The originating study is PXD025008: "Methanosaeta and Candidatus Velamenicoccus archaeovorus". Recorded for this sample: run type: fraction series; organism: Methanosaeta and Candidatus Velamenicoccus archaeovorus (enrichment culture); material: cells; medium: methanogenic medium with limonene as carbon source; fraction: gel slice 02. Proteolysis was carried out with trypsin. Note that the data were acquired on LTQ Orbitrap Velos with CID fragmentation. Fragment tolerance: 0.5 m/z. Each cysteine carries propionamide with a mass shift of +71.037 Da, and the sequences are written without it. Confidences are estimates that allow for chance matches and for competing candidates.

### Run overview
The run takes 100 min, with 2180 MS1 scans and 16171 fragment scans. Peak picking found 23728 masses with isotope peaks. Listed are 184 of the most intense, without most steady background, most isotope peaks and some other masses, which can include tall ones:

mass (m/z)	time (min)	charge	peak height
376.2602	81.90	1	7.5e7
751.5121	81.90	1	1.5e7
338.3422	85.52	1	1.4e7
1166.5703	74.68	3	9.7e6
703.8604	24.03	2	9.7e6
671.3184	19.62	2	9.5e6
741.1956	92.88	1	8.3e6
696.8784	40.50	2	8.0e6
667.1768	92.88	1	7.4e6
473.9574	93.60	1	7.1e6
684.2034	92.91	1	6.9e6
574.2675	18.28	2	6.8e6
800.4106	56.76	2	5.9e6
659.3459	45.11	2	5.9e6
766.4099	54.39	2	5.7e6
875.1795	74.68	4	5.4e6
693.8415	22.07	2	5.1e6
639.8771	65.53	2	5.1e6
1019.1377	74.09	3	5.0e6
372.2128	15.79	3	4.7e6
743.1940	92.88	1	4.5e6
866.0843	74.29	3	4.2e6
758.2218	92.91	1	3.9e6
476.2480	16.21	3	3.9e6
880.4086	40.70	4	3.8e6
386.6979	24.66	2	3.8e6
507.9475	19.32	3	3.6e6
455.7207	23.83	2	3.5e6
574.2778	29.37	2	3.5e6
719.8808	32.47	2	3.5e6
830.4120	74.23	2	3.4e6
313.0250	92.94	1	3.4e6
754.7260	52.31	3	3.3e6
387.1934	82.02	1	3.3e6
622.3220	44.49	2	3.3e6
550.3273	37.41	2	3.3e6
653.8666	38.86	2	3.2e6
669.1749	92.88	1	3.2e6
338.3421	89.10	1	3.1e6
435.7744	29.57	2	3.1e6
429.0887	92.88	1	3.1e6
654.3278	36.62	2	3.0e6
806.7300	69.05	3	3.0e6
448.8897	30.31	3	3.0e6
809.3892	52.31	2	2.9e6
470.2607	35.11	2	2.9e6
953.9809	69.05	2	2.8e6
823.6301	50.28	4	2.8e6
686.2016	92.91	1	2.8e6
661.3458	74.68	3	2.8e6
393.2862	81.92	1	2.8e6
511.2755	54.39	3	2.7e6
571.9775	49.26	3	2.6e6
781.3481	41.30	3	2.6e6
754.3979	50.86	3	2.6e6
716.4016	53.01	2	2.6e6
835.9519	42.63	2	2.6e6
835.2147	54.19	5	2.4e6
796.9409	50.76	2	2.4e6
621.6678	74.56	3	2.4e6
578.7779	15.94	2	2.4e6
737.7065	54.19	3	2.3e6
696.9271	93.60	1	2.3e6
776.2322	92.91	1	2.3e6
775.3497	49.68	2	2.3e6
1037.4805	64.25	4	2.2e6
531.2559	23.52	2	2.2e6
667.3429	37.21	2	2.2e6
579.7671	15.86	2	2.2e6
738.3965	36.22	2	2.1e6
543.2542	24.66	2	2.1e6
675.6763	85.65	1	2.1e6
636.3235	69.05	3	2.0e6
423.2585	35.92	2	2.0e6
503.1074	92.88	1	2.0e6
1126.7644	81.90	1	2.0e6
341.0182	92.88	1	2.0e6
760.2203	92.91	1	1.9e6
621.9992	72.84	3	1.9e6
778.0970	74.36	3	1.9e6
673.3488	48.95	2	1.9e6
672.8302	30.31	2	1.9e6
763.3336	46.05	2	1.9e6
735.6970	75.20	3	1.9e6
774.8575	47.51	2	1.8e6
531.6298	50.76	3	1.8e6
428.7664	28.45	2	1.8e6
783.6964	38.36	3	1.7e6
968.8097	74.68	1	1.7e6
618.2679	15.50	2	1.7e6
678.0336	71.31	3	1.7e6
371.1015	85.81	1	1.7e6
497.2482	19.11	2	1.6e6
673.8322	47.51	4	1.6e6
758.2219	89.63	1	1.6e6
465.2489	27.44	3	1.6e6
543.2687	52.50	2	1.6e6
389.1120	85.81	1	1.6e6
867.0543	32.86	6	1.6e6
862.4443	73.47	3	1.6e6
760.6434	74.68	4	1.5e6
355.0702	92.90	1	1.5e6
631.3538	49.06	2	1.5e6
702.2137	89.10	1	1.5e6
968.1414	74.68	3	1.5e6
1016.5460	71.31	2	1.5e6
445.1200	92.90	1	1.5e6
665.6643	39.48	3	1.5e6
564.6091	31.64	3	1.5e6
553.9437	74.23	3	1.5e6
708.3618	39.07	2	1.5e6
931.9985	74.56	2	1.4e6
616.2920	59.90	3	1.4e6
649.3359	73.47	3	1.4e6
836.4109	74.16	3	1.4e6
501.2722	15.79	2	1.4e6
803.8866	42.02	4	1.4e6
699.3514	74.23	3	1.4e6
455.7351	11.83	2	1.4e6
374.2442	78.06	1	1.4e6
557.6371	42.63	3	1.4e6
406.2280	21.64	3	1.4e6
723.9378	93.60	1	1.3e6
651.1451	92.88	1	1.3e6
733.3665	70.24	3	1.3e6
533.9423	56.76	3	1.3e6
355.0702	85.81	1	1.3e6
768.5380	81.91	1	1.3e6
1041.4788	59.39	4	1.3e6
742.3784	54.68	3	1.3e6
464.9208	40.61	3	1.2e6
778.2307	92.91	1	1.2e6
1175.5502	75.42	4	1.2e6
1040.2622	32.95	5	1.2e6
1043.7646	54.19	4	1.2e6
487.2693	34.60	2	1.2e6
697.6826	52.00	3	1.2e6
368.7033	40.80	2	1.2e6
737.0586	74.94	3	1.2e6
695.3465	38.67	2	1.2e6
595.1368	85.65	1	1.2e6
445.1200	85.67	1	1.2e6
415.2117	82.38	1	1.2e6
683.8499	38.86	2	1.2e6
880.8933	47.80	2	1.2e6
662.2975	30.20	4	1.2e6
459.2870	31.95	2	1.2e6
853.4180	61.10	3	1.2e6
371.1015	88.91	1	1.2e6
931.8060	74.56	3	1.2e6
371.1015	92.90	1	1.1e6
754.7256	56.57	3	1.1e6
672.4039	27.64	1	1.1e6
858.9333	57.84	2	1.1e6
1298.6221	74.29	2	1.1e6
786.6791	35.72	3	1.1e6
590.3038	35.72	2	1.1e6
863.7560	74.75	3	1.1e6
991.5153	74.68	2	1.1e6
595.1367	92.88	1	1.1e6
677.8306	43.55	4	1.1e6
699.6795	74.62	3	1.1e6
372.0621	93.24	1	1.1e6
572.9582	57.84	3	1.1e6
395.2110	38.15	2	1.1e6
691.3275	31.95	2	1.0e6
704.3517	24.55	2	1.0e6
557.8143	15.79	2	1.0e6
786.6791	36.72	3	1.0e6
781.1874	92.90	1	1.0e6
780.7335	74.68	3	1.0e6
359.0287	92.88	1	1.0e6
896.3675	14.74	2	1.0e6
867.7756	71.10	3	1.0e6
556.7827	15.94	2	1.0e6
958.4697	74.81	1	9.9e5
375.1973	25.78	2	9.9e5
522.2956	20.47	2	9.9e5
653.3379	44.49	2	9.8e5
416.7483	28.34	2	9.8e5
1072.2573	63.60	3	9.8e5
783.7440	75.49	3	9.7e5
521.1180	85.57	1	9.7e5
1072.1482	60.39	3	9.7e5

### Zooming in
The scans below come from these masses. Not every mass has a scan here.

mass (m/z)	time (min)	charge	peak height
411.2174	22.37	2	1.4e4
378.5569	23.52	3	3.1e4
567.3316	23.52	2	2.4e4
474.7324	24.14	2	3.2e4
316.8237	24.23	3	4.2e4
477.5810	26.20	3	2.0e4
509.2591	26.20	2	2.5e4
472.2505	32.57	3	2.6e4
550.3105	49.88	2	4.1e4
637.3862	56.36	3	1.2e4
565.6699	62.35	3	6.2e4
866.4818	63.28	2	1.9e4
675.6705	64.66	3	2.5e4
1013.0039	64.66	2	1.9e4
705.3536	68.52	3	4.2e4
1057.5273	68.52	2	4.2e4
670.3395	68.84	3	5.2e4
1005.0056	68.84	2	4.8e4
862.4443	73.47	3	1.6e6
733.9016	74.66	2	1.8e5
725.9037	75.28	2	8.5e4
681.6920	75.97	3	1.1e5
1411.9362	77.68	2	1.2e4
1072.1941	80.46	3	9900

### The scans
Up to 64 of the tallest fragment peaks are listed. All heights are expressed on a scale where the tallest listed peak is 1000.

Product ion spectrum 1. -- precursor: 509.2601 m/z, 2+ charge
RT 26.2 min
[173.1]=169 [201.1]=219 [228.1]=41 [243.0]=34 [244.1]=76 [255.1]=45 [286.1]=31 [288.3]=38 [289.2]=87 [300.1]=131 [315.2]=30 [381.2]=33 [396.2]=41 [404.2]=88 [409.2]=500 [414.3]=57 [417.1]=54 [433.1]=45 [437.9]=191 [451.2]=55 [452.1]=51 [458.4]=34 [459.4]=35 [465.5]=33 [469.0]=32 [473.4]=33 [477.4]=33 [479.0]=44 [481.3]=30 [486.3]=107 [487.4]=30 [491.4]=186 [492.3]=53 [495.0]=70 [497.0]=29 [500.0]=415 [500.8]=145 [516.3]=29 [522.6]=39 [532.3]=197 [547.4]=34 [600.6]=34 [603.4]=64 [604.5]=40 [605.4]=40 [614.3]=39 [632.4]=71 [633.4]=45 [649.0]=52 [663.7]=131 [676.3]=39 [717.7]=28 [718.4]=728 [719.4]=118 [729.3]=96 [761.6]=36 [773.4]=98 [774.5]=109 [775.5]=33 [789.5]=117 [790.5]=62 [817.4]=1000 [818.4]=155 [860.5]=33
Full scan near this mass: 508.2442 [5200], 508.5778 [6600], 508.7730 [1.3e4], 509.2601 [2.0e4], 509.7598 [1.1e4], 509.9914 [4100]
Best candidate: TVVWQDNR - 99%
Fragment annotation: y2 at 289.2, y3 at 404.2, y4 at 532.3, y5 at 718.4, y6 at 817.4, y6++ at 409.2, b2 at 201.1, b3 at 300.1, b4 at 486.3, b5 at 614.3, b6 at 729.3, a2 at 173.1, precursor-H2O++ at 500.0, b4 isotope at 487.4, y5 isotope at 719.4, y6 isotope at 818.4

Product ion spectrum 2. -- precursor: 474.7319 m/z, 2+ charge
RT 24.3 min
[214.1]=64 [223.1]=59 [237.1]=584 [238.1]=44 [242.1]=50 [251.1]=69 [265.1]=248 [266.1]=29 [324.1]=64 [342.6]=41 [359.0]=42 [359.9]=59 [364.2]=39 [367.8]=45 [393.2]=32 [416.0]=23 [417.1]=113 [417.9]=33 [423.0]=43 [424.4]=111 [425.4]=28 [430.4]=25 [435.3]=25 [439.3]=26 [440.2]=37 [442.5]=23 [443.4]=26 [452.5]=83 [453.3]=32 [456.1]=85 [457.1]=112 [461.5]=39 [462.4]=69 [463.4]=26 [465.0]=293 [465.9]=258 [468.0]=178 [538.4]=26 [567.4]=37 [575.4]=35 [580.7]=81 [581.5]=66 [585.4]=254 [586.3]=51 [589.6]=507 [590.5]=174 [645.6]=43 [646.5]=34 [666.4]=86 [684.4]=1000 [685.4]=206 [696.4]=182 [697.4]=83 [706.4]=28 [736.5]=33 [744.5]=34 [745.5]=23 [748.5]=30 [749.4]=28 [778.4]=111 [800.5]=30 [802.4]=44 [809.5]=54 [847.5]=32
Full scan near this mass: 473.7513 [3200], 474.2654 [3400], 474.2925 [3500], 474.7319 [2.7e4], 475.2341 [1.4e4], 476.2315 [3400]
Best candidate: TYVDWHK - 85%
Fragment annotation: y4 at 585.4, y5 at 684.4, y6 at 847.5, y6++ at 424.4, b2 at 265.1, b3 at 364.2, b6 at 802.4, y4-H2O at 567.4, y5-H2O at 666.4, a2 at 237.1, y4 isotope at 586.3, y5 isotope at 685.4

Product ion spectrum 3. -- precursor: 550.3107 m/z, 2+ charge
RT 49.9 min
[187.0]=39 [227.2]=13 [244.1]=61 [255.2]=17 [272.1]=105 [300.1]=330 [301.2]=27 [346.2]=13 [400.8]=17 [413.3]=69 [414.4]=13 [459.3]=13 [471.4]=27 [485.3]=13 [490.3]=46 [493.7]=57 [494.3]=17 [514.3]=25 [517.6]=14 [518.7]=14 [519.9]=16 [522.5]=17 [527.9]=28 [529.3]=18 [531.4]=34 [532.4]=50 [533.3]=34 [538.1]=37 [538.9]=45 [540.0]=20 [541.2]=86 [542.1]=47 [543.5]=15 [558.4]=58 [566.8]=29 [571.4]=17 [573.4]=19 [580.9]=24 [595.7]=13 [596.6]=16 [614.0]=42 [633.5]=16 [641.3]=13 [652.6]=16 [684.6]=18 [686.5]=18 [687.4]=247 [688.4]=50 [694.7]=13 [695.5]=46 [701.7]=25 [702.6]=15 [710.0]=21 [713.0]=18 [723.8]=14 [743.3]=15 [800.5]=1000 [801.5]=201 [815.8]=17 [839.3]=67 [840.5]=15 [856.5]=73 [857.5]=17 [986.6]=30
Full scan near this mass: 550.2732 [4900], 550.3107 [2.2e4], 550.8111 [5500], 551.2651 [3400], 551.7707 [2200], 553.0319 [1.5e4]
Best candidate: LWLESNLPK - 99%
Fragment annotation: y2 at 244.1, y4 at 471.4, y5 at 558.4, y6 at 687.4, y7 at 800.5, y8 at 986.6, b2 at 300.1, b3 at 413.3, b7 at 856.5, a2 at 272.1, a4 at 514.3, precursor-H2O++ at 541.2, b3 isotope at 414.4, y6 isotope at 688.4, y7 isotope at 801.5, b7 isotope at 857.5

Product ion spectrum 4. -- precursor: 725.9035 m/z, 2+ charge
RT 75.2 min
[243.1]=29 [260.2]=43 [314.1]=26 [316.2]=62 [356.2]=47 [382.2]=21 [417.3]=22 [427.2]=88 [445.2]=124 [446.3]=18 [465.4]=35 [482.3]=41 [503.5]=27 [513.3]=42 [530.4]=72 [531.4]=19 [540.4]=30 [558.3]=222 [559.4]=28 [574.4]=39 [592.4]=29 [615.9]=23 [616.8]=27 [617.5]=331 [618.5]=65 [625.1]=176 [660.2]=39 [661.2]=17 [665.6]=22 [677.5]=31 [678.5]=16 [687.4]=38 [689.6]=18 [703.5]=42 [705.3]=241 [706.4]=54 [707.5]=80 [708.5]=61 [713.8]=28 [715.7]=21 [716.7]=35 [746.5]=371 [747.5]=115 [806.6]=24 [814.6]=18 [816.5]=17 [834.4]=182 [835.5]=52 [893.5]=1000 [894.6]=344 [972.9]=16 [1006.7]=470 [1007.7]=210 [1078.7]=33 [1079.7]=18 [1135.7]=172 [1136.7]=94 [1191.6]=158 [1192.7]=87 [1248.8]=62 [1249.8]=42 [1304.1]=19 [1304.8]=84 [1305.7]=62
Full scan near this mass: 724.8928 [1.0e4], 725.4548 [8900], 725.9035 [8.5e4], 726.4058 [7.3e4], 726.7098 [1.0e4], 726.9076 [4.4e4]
Best candidate: MALELFEPFIIK - 99%
Fragment annotation: y2 at 260.2, y5 at 617.5, y6 at 746.5, y7 at 893.5, y8 at 1006.7, y9 at 1135.7, y10 at 1248.8, y10++ at 625.1, b3 at 316.2, b4 at 445.2, b5 at 558.3, b6 at 705.3, b7 at 834.4, b10 at 1191.6, b11 at 1304.8, y3-NH3 at 356.2, b4-H2O at 427.2, b5-H2O at 540.4, b6-H2O at 687.4, b7-H2O at 816.5, a4 at 417.3, a5 at 530.4, b4 isotope at 446.3, b5 isotope at 559.4, y5 isotope at 618.5, b6 isotope at 706.4, y6 isotope at 747.5, b7 isotope at 835.5, y7 isotope at 894.6, y8 isotope at 1007.7, y9 isotope at 1136.7, b10 isotope at 1192.7, y10 isotope at 1249.8, b11 isotope at 1305.7

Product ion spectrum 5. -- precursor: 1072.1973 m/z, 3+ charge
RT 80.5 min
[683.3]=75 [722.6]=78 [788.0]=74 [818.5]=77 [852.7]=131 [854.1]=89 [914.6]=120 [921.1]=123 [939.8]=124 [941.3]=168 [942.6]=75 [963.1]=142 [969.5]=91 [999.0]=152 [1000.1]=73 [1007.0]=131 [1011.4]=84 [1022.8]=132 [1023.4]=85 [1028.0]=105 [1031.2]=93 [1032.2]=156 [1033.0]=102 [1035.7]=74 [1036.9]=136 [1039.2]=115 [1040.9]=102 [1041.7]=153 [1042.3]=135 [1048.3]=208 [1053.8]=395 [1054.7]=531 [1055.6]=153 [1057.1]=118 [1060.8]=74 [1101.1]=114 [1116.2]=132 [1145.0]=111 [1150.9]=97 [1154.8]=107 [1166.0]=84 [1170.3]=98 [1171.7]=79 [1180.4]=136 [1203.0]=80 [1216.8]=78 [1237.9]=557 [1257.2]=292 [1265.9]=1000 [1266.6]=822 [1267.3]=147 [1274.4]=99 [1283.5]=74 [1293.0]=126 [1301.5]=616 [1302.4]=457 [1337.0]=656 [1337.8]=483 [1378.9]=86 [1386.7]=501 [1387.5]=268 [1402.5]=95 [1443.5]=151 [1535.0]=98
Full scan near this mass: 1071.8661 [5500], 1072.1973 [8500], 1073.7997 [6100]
Best candidate: no peptide assigned

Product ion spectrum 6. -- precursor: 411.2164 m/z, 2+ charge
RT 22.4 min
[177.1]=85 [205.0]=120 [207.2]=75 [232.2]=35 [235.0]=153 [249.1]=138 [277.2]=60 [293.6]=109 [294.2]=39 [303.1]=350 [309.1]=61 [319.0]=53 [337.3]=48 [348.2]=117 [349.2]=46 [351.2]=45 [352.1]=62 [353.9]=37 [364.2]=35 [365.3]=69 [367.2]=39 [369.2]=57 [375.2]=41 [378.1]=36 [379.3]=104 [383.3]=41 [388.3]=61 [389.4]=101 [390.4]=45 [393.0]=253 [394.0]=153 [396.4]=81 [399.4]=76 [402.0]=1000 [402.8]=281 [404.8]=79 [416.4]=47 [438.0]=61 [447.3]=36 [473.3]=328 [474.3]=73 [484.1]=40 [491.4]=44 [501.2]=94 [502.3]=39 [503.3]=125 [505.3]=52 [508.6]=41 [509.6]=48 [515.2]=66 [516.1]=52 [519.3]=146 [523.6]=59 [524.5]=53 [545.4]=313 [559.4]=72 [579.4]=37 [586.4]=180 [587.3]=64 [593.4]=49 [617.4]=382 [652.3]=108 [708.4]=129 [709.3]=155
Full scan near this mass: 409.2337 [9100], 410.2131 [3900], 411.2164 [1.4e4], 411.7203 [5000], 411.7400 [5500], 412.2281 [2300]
Best candidate: GFNSLGAR - 95%
Fragment annotation: y3 at 303.1, y4 at 416.4, y5 at 503.3, y6 at 617.4, b2 at 205.0, b5 at 519.3, b4-H2O at 388.3, b5-H2O at 501.2, a2 at 177.1, precursor-H2O++ at 402.0

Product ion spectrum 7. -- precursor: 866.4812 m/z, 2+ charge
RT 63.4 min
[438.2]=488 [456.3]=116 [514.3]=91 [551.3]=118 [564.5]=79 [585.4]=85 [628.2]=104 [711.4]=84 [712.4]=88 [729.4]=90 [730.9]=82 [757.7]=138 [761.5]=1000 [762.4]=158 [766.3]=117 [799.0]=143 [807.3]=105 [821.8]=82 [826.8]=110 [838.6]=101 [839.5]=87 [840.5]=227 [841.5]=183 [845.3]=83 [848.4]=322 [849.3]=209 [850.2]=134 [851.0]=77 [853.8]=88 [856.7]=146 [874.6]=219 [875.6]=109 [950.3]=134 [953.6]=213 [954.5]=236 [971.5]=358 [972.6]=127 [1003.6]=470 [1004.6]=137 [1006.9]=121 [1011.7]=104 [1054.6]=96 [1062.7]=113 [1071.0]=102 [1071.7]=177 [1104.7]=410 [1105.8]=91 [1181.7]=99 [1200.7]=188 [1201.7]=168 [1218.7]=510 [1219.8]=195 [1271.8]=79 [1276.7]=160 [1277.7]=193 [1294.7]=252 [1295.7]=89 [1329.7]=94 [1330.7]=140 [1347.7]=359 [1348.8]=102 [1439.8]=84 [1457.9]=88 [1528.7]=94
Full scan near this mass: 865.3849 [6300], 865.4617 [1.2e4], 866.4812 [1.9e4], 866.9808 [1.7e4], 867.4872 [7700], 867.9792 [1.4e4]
Best candidate: LSALENTELPLIYAGK - 99%
Fragment annotation: y4 at 438.2, y5 at 551.3, y7 at 761.5, y8 at 874.6, y9 at 1003.6, y10 at 1104.7, y11 at 1218.7, y12 at 1347.7, b5 at 514.3, b6 at 628.2, b7 at 729.4, b9 at 971.5, b11 at 1181.7, b12 at 1294.7, b13 at 1457.9, b14 at 1528.7, y11-H2O at 1200.7, y12-H2O at 1329.7, y12-NH3 at 1330.7, b7-H2O at 711.4, b7-NH3 at 712.4, b8-H2O at 840.5, b9-H2O at 953.6, b9-NH3 at 954.5, b12-H2O at 1276.7, b12-NH3 at 1277.7, b13-H2O at 1439.8, y7 isotope at 762.4, y8 isotope at 875.6, b9 isotope at 972.6, y9 isotope at 1004.6, y10 isotope at 1105.8, y11-H2O isotope at 1201.7, y11 isotope at 1219.8, b12 isotope at 1295.7, y12 isotope at 1348.8

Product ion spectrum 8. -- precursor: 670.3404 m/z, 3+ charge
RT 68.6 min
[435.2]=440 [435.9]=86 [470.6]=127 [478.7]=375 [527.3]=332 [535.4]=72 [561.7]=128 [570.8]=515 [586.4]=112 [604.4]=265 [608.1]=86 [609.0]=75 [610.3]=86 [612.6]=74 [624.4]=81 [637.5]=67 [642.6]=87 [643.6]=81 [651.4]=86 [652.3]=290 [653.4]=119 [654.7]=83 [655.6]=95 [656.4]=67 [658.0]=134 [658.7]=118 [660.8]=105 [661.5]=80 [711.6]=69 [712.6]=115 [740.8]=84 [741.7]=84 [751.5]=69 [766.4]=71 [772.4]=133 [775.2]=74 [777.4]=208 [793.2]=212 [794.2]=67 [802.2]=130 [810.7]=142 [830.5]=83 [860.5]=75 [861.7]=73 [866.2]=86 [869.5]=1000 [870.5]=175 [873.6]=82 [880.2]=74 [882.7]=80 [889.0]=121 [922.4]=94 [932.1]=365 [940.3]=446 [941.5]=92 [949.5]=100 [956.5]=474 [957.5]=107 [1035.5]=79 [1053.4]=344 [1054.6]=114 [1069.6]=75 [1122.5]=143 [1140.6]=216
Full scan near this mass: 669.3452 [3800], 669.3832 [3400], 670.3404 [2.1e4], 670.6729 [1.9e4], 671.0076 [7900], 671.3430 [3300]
Best candidate: MTGVADFAFISPVSPQDVK - 99%
Fragment annotation: y5 at 586.4, y7 at 772.4, y8 at 869.5, y8++ at 435.2, y9 at 956.5, y9++ at 478.7, y10 at 1069.6, y10++ at 535.4, y16++ at 860.5, y17++ at 889.0, b8 at 793.2, b9 at 940.3, b10 at 1053.4, b10++ at 527.3, b11 at 1140.6, b11++ at 570.8, b14++ at 712.6, b17++ at 882.7, b18++ at 932.1, y14-H2O++ at 766.4, y17-H2O++ at 880.2, b10-H2O at 1035.5, b12-H2O++ at 610.3, b17-H2O++ at 873.6, b8 isotope at 794.2, y8 isotope at 870.5, b9 isotope at 941.5, y9 isotope at 957.5, b10 isotope at 1054.6

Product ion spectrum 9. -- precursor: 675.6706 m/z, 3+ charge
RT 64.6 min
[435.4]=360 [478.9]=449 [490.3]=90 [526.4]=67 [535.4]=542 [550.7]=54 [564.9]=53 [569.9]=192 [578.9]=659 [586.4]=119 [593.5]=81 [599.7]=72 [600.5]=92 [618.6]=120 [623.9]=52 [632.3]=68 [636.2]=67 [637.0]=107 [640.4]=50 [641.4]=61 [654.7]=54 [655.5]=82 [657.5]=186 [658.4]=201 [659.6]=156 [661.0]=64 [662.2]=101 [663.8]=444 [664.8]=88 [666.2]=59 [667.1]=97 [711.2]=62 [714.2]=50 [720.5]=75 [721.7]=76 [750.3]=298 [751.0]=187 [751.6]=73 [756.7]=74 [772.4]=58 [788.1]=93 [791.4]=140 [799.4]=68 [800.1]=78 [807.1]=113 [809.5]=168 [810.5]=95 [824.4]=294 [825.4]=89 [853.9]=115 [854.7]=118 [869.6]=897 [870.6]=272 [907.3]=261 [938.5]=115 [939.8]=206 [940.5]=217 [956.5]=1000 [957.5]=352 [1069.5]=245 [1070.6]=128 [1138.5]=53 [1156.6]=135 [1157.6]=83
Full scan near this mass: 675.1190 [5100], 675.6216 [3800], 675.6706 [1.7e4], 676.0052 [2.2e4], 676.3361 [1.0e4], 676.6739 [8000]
Compared with scan 8, the neutral mass is about 15.99 Da heavier. Shared peaks include that scan's y5, y7, y8, y8++ and y9. Shifted by that mass, divided by the ion's charge: scan 8's b8 to 809.5, b11 to 1156.6, b11++ to 578.9.
Best candidate: M(+15.99)TGVADFAFISPVSPQDVK - 90%
Fragment annotation: y5 at 586.4, y7 at 772.4, y8 at 869.6, y8++ at 435.4, y9 at 956.5, b8 at 809.5, b11 at 1156.6, b11++ at 578.9, b8-H2O at 791.4, b11-H2O at 1138.5, b11-H2O++ at 569.9, b9++ or y9++ at 478.9, b10++ or y10++ at 535.4, y18++ or b18++ at 939.8, b10 or y10 at 1069.5, b8 isotope at 810.5, y8 isotope at 870.6, y9 isotope at 957.5, b11 isotope at 1157.6

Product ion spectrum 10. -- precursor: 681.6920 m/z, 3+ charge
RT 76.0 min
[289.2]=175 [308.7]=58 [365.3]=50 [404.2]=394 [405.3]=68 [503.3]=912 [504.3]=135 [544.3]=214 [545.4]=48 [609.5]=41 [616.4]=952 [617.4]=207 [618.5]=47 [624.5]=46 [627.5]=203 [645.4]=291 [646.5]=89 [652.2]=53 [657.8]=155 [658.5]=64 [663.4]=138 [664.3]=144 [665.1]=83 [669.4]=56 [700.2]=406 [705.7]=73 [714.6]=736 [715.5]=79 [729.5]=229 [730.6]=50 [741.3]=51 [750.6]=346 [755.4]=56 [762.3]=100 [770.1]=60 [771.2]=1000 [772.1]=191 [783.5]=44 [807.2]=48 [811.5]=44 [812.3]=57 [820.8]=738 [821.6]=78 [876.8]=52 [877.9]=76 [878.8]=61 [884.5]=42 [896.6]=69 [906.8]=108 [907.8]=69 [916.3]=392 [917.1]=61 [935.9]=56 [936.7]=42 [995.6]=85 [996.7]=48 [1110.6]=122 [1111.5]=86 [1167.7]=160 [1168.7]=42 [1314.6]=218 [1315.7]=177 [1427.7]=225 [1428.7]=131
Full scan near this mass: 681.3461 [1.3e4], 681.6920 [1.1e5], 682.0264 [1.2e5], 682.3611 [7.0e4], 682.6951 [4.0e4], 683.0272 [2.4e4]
Best candidate: IVSMLTPFYDFIIVDGGR - 99%
Fragment annotation: y3 at 289.2, y4 at 404.2, y5 at 503.3, y6 at 616.4, y6++ at 308.7, y7 at 729.5, y7++ at 365.3, y12++ at 700.2, y13++ at 750.6, y14++ at 807.2, y16++ at 916.3, b5 at 544.3, b6 at 645.4, b10 at 1167.7, b11 at 1314.6, b11++ at 657.8, b12 at 1427.7, b12++ at 714.6, b13++ at 771.2, b14++ at 820.8, b16++ at 906.8, b6-H2O at 627.5, b14-H2O++ at 811.5, y4 isotope at 405.3, y5 isotope at 504.3, b5 isotope at 545.4, y6 isotope at 617.4, b6 isotope at 646.5, y7 isotope at 730.6, b10 isotope at 1168.7, b11 isotope at 1315.7, b12 isotope at 1428.7

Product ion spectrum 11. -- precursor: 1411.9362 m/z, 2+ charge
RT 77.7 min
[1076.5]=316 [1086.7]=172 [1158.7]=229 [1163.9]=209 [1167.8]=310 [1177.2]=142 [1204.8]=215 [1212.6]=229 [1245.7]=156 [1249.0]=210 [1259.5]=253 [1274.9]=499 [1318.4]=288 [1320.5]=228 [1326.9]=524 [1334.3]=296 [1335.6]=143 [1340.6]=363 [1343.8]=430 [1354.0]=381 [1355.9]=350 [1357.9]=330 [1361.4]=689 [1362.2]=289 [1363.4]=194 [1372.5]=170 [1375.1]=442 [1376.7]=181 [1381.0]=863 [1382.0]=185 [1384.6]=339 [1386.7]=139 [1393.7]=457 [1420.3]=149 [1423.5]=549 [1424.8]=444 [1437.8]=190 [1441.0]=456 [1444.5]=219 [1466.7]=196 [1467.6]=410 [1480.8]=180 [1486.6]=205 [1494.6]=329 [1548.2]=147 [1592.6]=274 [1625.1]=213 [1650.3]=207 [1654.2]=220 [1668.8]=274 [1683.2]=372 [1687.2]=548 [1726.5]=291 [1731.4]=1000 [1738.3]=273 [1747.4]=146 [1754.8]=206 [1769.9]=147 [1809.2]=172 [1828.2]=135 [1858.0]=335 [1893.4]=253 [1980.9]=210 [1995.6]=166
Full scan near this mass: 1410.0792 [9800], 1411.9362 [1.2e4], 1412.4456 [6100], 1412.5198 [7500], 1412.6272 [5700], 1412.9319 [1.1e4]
Best candidate: not identified

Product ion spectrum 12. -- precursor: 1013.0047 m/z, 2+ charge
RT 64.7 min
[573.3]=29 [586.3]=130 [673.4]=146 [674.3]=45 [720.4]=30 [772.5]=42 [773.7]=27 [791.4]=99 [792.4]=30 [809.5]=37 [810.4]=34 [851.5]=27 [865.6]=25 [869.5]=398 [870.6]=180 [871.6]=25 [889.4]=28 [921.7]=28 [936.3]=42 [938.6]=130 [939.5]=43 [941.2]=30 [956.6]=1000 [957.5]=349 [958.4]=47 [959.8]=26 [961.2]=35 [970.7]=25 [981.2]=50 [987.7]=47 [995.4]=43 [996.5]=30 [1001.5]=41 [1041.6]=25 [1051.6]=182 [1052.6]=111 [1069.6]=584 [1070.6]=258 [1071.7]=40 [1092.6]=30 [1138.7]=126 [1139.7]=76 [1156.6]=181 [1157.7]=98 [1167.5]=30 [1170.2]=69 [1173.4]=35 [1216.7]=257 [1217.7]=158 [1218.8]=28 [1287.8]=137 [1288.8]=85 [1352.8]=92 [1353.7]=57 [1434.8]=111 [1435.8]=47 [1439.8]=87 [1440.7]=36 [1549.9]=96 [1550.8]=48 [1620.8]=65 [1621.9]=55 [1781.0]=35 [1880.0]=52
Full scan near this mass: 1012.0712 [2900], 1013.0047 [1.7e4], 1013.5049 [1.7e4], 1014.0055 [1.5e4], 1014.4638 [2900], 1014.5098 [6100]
The same neutral mass as scan 9, in a different charge state and at about the same time. Shared peaks include that scan's b8, b11, y5, y7, y8 and y9.
Best candidate: M(+15.99)TGVADFAFISPVSPQDVK - 99%
Fragment annotation: y5 at 586.3, y6 at 673.4, y7 at 772.5, y8 at 869.5, y9 at 956.6, y10 at 1069.6, y11 at 1216.7, y12 at 1287.8, y13 at 1434.8, y14 at 1549.9, y15 at 1620.8, b8 at 809.5, b11 at 1156.6, b13 at 1352.8, b14 at 1439.8, b6-H2O at 573.3, b7-H2O at 720.4, b8-H2O at 791.4, b10-H2O at 1051.6, b11-H2O at 1138.7, a10 at 1041.6, y9-H2O or b9-H2O at 938.6, y6 isotope at 674.3, y8 isotope at 870.6, y9 isotope at 957.5, y10 isotope at 1070.6, b11-H2O isotope at 1139.7, b11 isotope at 1157.7, y11 isotope at 1217.7, y12 isotope at 1288.8, b13 isotope at 1353.7, y13 isotope at 1435.8, b14 isotope at 1440.7, y14 isotope at 1550.8, y15 isotope at 1621.9

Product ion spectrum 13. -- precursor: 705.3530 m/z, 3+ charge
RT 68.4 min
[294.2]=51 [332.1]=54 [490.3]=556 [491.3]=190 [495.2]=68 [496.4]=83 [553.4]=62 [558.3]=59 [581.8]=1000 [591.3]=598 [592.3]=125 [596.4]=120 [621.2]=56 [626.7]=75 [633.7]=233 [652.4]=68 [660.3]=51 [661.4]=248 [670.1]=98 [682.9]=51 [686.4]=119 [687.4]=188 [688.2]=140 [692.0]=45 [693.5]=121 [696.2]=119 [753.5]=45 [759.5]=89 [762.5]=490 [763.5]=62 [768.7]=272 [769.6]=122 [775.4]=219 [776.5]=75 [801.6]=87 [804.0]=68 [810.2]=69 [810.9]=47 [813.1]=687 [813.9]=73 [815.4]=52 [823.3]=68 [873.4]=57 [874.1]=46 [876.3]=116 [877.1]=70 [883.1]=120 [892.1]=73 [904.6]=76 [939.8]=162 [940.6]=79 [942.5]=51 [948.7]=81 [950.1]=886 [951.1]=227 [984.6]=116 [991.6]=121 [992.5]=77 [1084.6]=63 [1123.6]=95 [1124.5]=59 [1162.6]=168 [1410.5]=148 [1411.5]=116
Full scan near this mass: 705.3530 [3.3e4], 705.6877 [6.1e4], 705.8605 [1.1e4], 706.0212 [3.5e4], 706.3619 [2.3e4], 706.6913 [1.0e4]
Best candidate: FALYTYNSYSEAITPVFK - 99%
Fragment annotation: y2 at 294.2, y4 at 490.3, y5 at 591.3, y7 at 775.4, y8 at 904.6, y9 at 991.6, y9++ at 496.4, y11++ at 621.2, y14++ at 810.9, y15++ at 892.1, y16++ at 948.7, b3 at 332.1, b4 at 495.2, b5 at 596.4, b7 at 873.4, b9 at 1123.6, b12 at 1410.5, b13++ at 762.5, b14++ at 813.1, b17++ at 984.6, y6-H2O at 686.4, y6-NH3 at 687.4, y14-H2O++ at 801.6, y15-H2O++ at 883.1, b9-H2O++ at 553.4, b11-H2O++ at 661.4, b14-H2O++ at 804.0, y4 isotope at 491.3, y5 isotope at 592.3, y7 isotope at 776.5, y9 isotope at 992.5, b9 isotope at 1124.5, b12 isotope at 1411.5

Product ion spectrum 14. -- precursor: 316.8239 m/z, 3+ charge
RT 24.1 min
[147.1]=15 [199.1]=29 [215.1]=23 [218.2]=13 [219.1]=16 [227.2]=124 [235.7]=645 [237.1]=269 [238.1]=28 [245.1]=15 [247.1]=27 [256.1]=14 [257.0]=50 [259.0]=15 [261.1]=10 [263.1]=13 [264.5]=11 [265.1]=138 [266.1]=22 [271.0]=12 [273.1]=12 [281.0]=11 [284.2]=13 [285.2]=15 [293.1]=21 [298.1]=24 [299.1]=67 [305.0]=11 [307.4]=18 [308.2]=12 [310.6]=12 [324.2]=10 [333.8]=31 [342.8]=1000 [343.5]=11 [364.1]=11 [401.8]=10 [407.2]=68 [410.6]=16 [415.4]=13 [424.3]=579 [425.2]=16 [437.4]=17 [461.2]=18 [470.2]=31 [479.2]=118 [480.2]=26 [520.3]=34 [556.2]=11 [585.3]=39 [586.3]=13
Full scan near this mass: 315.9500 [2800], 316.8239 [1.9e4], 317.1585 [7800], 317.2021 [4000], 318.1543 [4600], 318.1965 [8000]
Same neutral mass as scan 2, at another charge and at about the same time. Shared peaks include that scan's b2, y4 and y6++.
Best candidate: TYVDWHK - 99%
Fragment annotation: y3 at 470.2, y3++ at 235.7, y4 at 585.3, y4++ at 293.1, y5++ at 342.8, y6++ at 424.3, b2 at 265.1, b4 at 479.2, b2-H2O at 247.1, a2 at 237.1, b4 isotope at 480.2, y4 isotope at 586.3

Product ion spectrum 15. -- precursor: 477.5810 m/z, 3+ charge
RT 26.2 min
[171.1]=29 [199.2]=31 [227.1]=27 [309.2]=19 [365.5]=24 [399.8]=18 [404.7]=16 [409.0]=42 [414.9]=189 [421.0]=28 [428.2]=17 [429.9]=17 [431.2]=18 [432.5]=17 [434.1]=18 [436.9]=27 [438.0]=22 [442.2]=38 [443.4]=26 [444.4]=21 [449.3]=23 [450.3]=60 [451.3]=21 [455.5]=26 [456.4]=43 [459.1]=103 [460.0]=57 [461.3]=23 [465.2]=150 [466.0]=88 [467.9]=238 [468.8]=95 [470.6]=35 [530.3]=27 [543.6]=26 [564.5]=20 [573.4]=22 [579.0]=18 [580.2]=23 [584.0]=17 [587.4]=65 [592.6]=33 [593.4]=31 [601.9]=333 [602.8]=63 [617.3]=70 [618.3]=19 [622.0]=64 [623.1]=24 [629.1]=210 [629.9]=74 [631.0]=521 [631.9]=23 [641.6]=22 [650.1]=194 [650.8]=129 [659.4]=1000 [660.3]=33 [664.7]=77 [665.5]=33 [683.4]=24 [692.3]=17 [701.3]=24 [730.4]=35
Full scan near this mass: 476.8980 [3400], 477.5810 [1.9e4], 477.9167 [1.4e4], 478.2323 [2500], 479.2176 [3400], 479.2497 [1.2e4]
Best candidate: IGSSEVQISVM(+15.99)HK - 99%
Fragment annotation: y4 at 530.3, y5 at 617.3, y6 at 730.4, y10++ at 587.4, y11++ at 631.0, y12++ at 659.4, b2 at 171.1, b6 at 573.4, b7 at 701.3, y12-NH3++ or y12-H2O++ at 650.8, y5 isotope at 618.3

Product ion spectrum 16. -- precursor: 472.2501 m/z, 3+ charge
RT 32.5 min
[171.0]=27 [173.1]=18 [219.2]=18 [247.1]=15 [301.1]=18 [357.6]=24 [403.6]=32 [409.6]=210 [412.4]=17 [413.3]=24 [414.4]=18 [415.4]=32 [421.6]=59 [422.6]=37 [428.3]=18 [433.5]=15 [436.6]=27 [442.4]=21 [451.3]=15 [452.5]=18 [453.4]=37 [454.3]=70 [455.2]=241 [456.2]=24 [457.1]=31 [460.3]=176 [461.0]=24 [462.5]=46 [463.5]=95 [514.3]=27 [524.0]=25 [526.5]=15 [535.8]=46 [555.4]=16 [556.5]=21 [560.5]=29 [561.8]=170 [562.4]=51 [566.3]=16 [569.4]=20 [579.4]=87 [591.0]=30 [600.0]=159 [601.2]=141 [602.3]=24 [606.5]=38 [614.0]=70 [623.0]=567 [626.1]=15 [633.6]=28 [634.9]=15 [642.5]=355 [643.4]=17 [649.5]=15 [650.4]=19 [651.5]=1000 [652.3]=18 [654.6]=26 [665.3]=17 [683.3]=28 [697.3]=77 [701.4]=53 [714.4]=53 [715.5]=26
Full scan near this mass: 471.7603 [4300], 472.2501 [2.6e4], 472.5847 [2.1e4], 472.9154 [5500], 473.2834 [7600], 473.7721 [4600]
Relative to scan 15, this peptide measures about 15.99 Da lighter. The peaks in common include that scan's b2 and b7. Shifted by that mass, divided by the ion's charge: scan 15's y4 to 514.3, y6 to 714.4, y10++ to 579.4, y11++ to 623.0, y12++ to 651.5.
Best candidate: IGSSEVQISVMHK - 99%
Fragment annotation: y3 at 415.4, y4 at 514.3, y6 at 714.4, y9++ at 535.8, y10++ at 579.4, y11++ at 623.0, y12++ at 651.5, b2 at 171.0, b7 at 701.4, y12-H2O++ at 642.5, y6 isotope at 715.5

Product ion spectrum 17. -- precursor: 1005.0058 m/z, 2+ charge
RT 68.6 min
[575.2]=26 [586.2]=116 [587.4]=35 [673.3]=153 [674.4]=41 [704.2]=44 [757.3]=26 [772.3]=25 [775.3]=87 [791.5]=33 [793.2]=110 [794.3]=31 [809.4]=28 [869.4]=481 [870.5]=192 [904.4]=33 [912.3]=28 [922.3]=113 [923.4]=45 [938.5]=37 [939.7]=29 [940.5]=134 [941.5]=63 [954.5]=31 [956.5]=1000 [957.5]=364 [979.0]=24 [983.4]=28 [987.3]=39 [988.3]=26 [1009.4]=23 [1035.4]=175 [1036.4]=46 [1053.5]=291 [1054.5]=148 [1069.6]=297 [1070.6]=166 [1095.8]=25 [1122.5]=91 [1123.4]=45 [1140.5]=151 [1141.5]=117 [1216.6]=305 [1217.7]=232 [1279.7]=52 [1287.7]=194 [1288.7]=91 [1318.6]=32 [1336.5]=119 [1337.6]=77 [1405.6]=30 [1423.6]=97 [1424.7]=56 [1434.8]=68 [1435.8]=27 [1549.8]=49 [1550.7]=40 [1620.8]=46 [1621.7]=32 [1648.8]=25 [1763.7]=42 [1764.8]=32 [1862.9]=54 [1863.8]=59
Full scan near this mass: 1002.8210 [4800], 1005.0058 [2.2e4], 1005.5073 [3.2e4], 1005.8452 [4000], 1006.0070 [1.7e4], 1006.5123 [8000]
The same neutral mass as scan 8, in a different charge state and at about the same time. The peaks in common include scan 8's b9, b10, b11, y5, y7, y8, y9 and y10.
Best candidate: MTGVADFAFISPVSPQDVK - 99%
Fragment annotation: y5 at 586.2, y6 at 673.3, y7 at 772.3, y8 at 869.4, y9 at 956.5, y10 at 1069.6, y11 at 1216.6, y12 at 1287.7, y13 at 1434.8, y14 at 1549.8, b6 at 575.2, b8 at 793.2, b9 at 940.5, b10 at 1053.5, b11 at 1140.5, b13 at 1336.5, b14 at 1423.6, b16 at 1648.8, b17 at 1763.7, b18 at 1862.9, y9-H2O at 938.5, b7-H2O at 704.2, b8-H2O at 775.3, b9-H2O at 922.3, b10-H2O at 1035.4, b11-H2O at 1122.5, b13-H2O at 1318.6, b14-H2O at 1405.6, a9 at 912.3, y5 isotope at 587.4, y6 isotope at 674.4, b8 isotope at 794.3, y8 isotope at 870.5, b9-H2O isotope at 923.4, b9 isotope at 941.5, y9 isotope at 957.5, b10-H2O isotope at 1036.4, b10 isotope at 1054.5, y10 isotope at 1070.6, b11-H2O isotope at 1123.4, b11 isotope at 1141.5, y11 isotope at 1217.7, y12 isotope at 1288.7, b13 isotope at 1337.6, b14 isotope at 1424.7, y13 isotope at 1435.8, y14 isotope at 1550.7, b17 isotope at 1764.8, b18 isotope at 1863.8

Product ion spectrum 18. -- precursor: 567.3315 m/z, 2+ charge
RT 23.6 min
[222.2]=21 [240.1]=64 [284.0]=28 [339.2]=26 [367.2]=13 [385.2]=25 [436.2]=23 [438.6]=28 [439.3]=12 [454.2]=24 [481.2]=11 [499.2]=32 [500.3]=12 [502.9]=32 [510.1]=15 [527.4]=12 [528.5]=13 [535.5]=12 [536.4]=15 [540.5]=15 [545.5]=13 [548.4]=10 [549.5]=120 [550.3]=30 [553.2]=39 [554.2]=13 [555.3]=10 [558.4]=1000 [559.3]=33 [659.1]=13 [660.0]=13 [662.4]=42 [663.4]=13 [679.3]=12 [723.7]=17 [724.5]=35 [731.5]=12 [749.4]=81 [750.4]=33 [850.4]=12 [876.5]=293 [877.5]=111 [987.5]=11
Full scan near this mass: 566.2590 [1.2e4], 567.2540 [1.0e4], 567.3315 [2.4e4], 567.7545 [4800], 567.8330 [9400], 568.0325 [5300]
Best candidate: EKPLIYAATK - 90%
Fragment annotation: y5 at 553.2, y8 at 876.5, y8++ at 438.6, y9++ at 502.9, b2-H2O at 240.1, precursor-H2O++ at 558.4, y5 isotope at 554.2, y8 isotope at 877.5

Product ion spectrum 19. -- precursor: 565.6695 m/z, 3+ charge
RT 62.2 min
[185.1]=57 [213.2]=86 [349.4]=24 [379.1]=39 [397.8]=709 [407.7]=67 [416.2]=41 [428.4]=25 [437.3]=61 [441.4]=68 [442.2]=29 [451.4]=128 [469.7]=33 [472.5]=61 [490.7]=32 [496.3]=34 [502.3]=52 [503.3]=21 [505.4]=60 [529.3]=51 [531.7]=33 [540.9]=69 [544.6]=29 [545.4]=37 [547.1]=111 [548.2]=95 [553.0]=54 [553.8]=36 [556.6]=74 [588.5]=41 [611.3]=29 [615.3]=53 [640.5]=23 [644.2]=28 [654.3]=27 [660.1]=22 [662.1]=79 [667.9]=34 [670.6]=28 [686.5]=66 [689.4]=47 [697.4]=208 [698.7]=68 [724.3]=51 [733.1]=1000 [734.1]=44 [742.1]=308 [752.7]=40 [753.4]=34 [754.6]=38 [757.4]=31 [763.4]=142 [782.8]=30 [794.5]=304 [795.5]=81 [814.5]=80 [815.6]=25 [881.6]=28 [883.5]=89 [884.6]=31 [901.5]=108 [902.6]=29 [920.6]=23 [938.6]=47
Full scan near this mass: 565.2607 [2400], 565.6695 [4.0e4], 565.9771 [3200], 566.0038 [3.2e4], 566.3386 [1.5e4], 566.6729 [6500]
Best candidate: IVAAFIAAGSPPALLQR - 99%
Fragment annotation: y4 at 529.3, y6 at 697.4, y7 at 794.5, y7++ at 397.8, y8 at 881.6, y8++ at 441.4, y9 at 938.6, y10++ at 505.4, y11++ at 540.9, y15++ at 742.1, b2 at 213.2, b5 at 502.3, b6 at 615.3, b7 at 686.5, b8 at 757.4, b9 at 814.5, b10 at 901.5, b10++ at 451.4, y15-H2O++ at 733.1, b10-H2O at 883.5, b5 isotope at 503.3, y7 isotope at 795.5, b9 isotope at 815.6, b10-H2O isotope at 884.6, b10 isotope at 902.6

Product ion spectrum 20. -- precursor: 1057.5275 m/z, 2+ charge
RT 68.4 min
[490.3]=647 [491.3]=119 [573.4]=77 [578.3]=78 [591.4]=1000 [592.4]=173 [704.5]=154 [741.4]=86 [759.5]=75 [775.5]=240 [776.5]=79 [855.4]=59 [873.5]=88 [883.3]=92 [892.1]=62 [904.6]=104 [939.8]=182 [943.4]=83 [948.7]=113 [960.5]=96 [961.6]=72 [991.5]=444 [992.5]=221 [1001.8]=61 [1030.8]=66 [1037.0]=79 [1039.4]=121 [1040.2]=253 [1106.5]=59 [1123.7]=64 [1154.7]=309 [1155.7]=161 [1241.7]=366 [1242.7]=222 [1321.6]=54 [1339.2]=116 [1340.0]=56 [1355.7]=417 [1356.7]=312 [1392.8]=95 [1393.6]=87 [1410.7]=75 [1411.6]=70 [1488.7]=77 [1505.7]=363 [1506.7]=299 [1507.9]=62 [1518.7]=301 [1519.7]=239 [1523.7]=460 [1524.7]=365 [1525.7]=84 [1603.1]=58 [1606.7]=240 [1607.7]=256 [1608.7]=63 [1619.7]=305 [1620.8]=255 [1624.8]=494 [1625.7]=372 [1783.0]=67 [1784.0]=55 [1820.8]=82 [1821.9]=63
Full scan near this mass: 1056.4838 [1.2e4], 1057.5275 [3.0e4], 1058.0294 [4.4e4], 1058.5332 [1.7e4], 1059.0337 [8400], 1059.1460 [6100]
The same neutral mass as scan 13, in a different charge state and at about the same time. Shared peaks include scan 13's b12, y4, y5, y7, y8, y9, y15++ and y16++.
Best candidate: FALYTYNSYSEAITPVFK - 99%
Fragment annotation: y4 at 490.3, y5 at 591.4, y6 at 704.5, y7 at 775.5, y8 at 904.6, y9 at 991.5, y10 at 1154.7, y11 at 1241.7, y12 at 1355.7, y13 at 1518.7, y14 at 1619.7, y15 at 1783.0, y15++ at 892.1, y16++ at 948.7, b6 at 759.5, b7 at 873.5, b8 at 960.5, b9 at 1123.7, b12 at 1410.7, b13 at 1523.7, b14 at 1624.8, b16 at 1820.8, y5-H2O at 573.4, b5-H2O at 578.3, b6-H2O at 741.4, b7-H2O at 855.4, b8-NH3 at 943.4, b9-NH3 at 1106.5, b11-H2O at 1321.6, b13-H2O at 1505.7, b14-H2O at 1606.7, y4 isotope at 491.3, y5 isotope at 592.4, y7 isotope at 776.5, b8 isotope at 961.6, y9 isotope at 992.5, y10 isotope at 1155.7, y11 isotope at 1242.7, y12 isotope at 1356.7, b12 isotope at 1411.6, y13 isotope at 1519.7, b13 isotope at 1524.7, y14 isotope at 1620.8, b14 isotope at 1625.7, y15 isotope at 1784.0, b16 isotope at 1821.9

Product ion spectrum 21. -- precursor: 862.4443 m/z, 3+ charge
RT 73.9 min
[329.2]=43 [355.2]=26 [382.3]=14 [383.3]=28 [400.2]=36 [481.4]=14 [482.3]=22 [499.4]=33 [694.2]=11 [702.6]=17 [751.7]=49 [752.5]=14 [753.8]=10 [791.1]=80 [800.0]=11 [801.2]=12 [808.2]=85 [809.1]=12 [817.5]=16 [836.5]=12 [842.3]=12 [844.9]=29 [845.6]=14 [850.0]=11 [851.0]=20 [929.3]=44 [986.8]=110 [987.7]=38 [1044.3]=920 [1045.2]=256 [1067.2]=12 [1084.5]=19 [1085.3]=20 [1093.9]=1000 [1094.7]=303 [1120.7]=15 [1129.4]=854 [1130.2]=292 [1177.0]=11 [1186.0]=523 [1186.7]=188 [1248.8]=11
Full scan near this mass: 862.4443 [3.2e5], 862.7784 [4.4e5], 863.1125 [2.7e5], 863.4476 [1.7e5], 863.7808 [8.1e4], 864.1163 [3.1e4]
Best candidate: none found

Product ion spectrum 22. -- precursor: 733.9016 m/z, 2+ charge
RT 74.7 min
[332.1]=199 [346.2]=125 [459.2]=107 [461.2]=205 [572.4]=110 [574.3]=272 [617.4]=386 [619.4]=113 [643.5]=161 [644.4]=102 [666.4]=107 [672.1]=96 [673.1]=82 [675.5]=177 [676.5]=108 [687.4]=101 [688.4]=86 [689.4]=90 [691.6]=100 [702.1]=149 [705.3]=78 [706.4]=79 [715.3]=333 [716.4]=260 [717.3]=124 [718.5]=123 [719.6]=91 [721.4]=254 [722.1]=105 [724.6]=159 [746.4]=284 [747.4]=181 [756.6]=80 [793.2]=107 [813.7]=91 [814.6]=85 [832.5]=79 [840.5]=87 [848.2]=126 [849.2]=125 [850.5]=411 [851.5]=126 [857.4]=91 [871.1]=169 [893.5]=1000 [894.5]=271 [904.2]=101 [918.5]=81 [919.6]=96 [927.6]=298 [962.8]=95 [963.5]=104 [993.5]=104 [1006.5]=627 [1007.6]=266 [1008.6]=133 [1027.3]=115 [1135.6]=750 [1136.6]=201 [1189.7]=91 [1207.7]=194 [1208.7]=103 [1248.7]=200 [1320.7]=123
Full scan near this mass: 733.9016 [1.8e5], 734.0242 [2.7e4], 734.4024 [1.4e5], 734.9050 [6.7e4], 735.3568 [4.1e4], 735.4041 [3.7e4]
Compared with scan 4, the neutral mass is about 16.00 Da heavier. Shared peaks include that scan's y5, y6, y7, y8, y9 and y10. Shifted by that mass: that scan's b3 to 332.1, b4 to 461.2, b5 to 574.3, b6 to 721.4, b7 to 850.5.
Best candidate: M(+15.99)ALELFEPFIIK - 99%
Fragment annotation: y5 at 617.4, y6 at 746.4, y7 at 893.5, y8 at 1006.5, y9 at 1135.6, y10 at 1248.7, b3 at 332.1, b4 at 461.2, b5 at 574.3, b6 at 721.4, b7 at 850.5, b10 at 1207.7, b11 at 1320.7, b7-H2O at 832.5, b10-H2O at 1189.7, b7 isotope at 851.5, y7 isotope at 894.5, y8 isotope at 1007.6, y9 isotope at 1136.6, b10 isotope at 1208.7

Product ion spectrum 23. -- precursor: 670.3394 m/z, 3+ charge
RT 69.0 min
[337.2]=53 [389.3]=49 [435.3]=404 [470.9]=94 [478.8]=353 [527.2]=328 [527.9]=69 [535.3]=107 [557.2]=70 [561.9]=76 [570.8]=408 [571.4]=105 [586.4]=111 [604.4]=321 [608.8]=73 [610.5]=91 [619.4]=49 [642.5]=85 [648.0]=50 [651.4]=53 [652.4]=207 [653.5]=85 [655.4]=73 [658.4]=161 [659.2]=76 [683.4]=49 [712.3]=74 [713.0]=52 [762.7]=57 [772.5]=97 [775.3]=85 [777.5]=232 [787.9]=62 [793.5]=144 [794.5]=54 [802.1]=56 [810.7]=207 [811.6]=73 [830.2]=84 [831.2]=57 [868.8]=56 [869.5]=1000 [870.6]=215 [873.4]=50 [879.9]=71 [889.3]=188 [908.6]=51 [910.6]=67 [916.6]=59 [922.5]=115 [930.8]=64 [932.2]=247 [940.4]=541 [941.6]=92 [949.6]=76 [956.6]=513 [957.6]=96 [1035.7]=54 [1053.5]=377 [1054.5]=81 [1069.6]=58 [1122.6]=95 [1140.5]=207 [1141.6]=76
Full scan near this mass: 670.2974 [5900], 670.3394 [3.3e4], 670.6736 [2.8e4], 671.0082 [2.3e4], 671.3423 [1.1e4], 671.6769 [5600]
Same neutral mass as scan 17, in a different charge state and at about the same time. Shared peaks include scan 17's b9, b10, b11, y5, y7, y8, y9 and y10.
Best candidate: MTGVADFAFISPVSPQDVK - 99%
Fragment annotation: y5 at 586.4, y7 at 772.5, y8 at 869.5, y8++ at 435.3, y9 at 956.6, y9++ at 478.8, y10 at 1069.6, y10++ at 535.3, y17++ at 889.3, b4 at 389.3, b8 at 793.5, b9 at 940.4, b9++ at 470.9, b10 at 1053.5, b10++ at 527.2, b11 at 1140.5, b11++ at 570.8, b12++ at 619.4, b18++ at 932.2, y6-H2O at 655.4, b9-H2O at 922.5, b11-H2O at 1122.6, b12-H2O++ at 610.5, b8-H2O or y14++ at 775.3, b8 isotope at 794.5, y8 isotope at 870.6, b9 isotope at 941.6, y9 isotope at 957.6, b10 isotope at 1054.5, b11 isotope at 1141.6

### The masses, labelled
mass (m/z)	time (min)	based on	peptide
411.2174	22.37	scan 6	GFNSLGAR
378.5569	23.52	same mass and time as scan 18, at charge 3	EKPLIYAATK
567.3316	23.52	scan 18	EKPLIYAATK
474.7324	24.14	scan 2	TYVDWHK
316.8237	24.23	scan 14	TYVDWHK
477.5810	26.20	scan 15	IGSSEVQISVM(+15.99)HK
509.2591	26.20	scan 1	TVVWQDNR
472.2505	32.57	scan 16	IGSSEVQISVMHK
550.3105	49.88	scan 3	LWLESNLPK
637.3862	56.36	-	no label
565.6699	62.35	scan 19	IVAAFIAAGSPPALLQR
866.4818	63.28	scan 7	LSALENTELPLIYAGK
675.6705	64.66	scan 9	M(+15.99)TGVADFAFISPVSPQDVK
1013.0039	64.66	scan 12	M(+15.99)TGVADFAFISPVSPQDVK
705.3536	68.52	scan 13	FALYTYNSYSEAITPVFK
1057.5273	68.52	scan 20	FALYTYNSYSEAITPVFK
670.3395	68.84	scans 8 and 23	MTGVADFAFISPVSPQDVK
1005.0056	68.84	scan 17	MTGVADFAFISPVSPQDVK
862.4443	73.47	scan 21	no label
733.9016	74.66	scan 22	M(+15.99)ALELFEPFIIK
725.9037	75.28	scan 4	MALELFEPFIIK
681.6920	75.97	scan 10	IVSMLTPFYDFIIVDGGR
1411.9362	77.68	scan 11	no label
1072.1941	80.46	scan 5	no label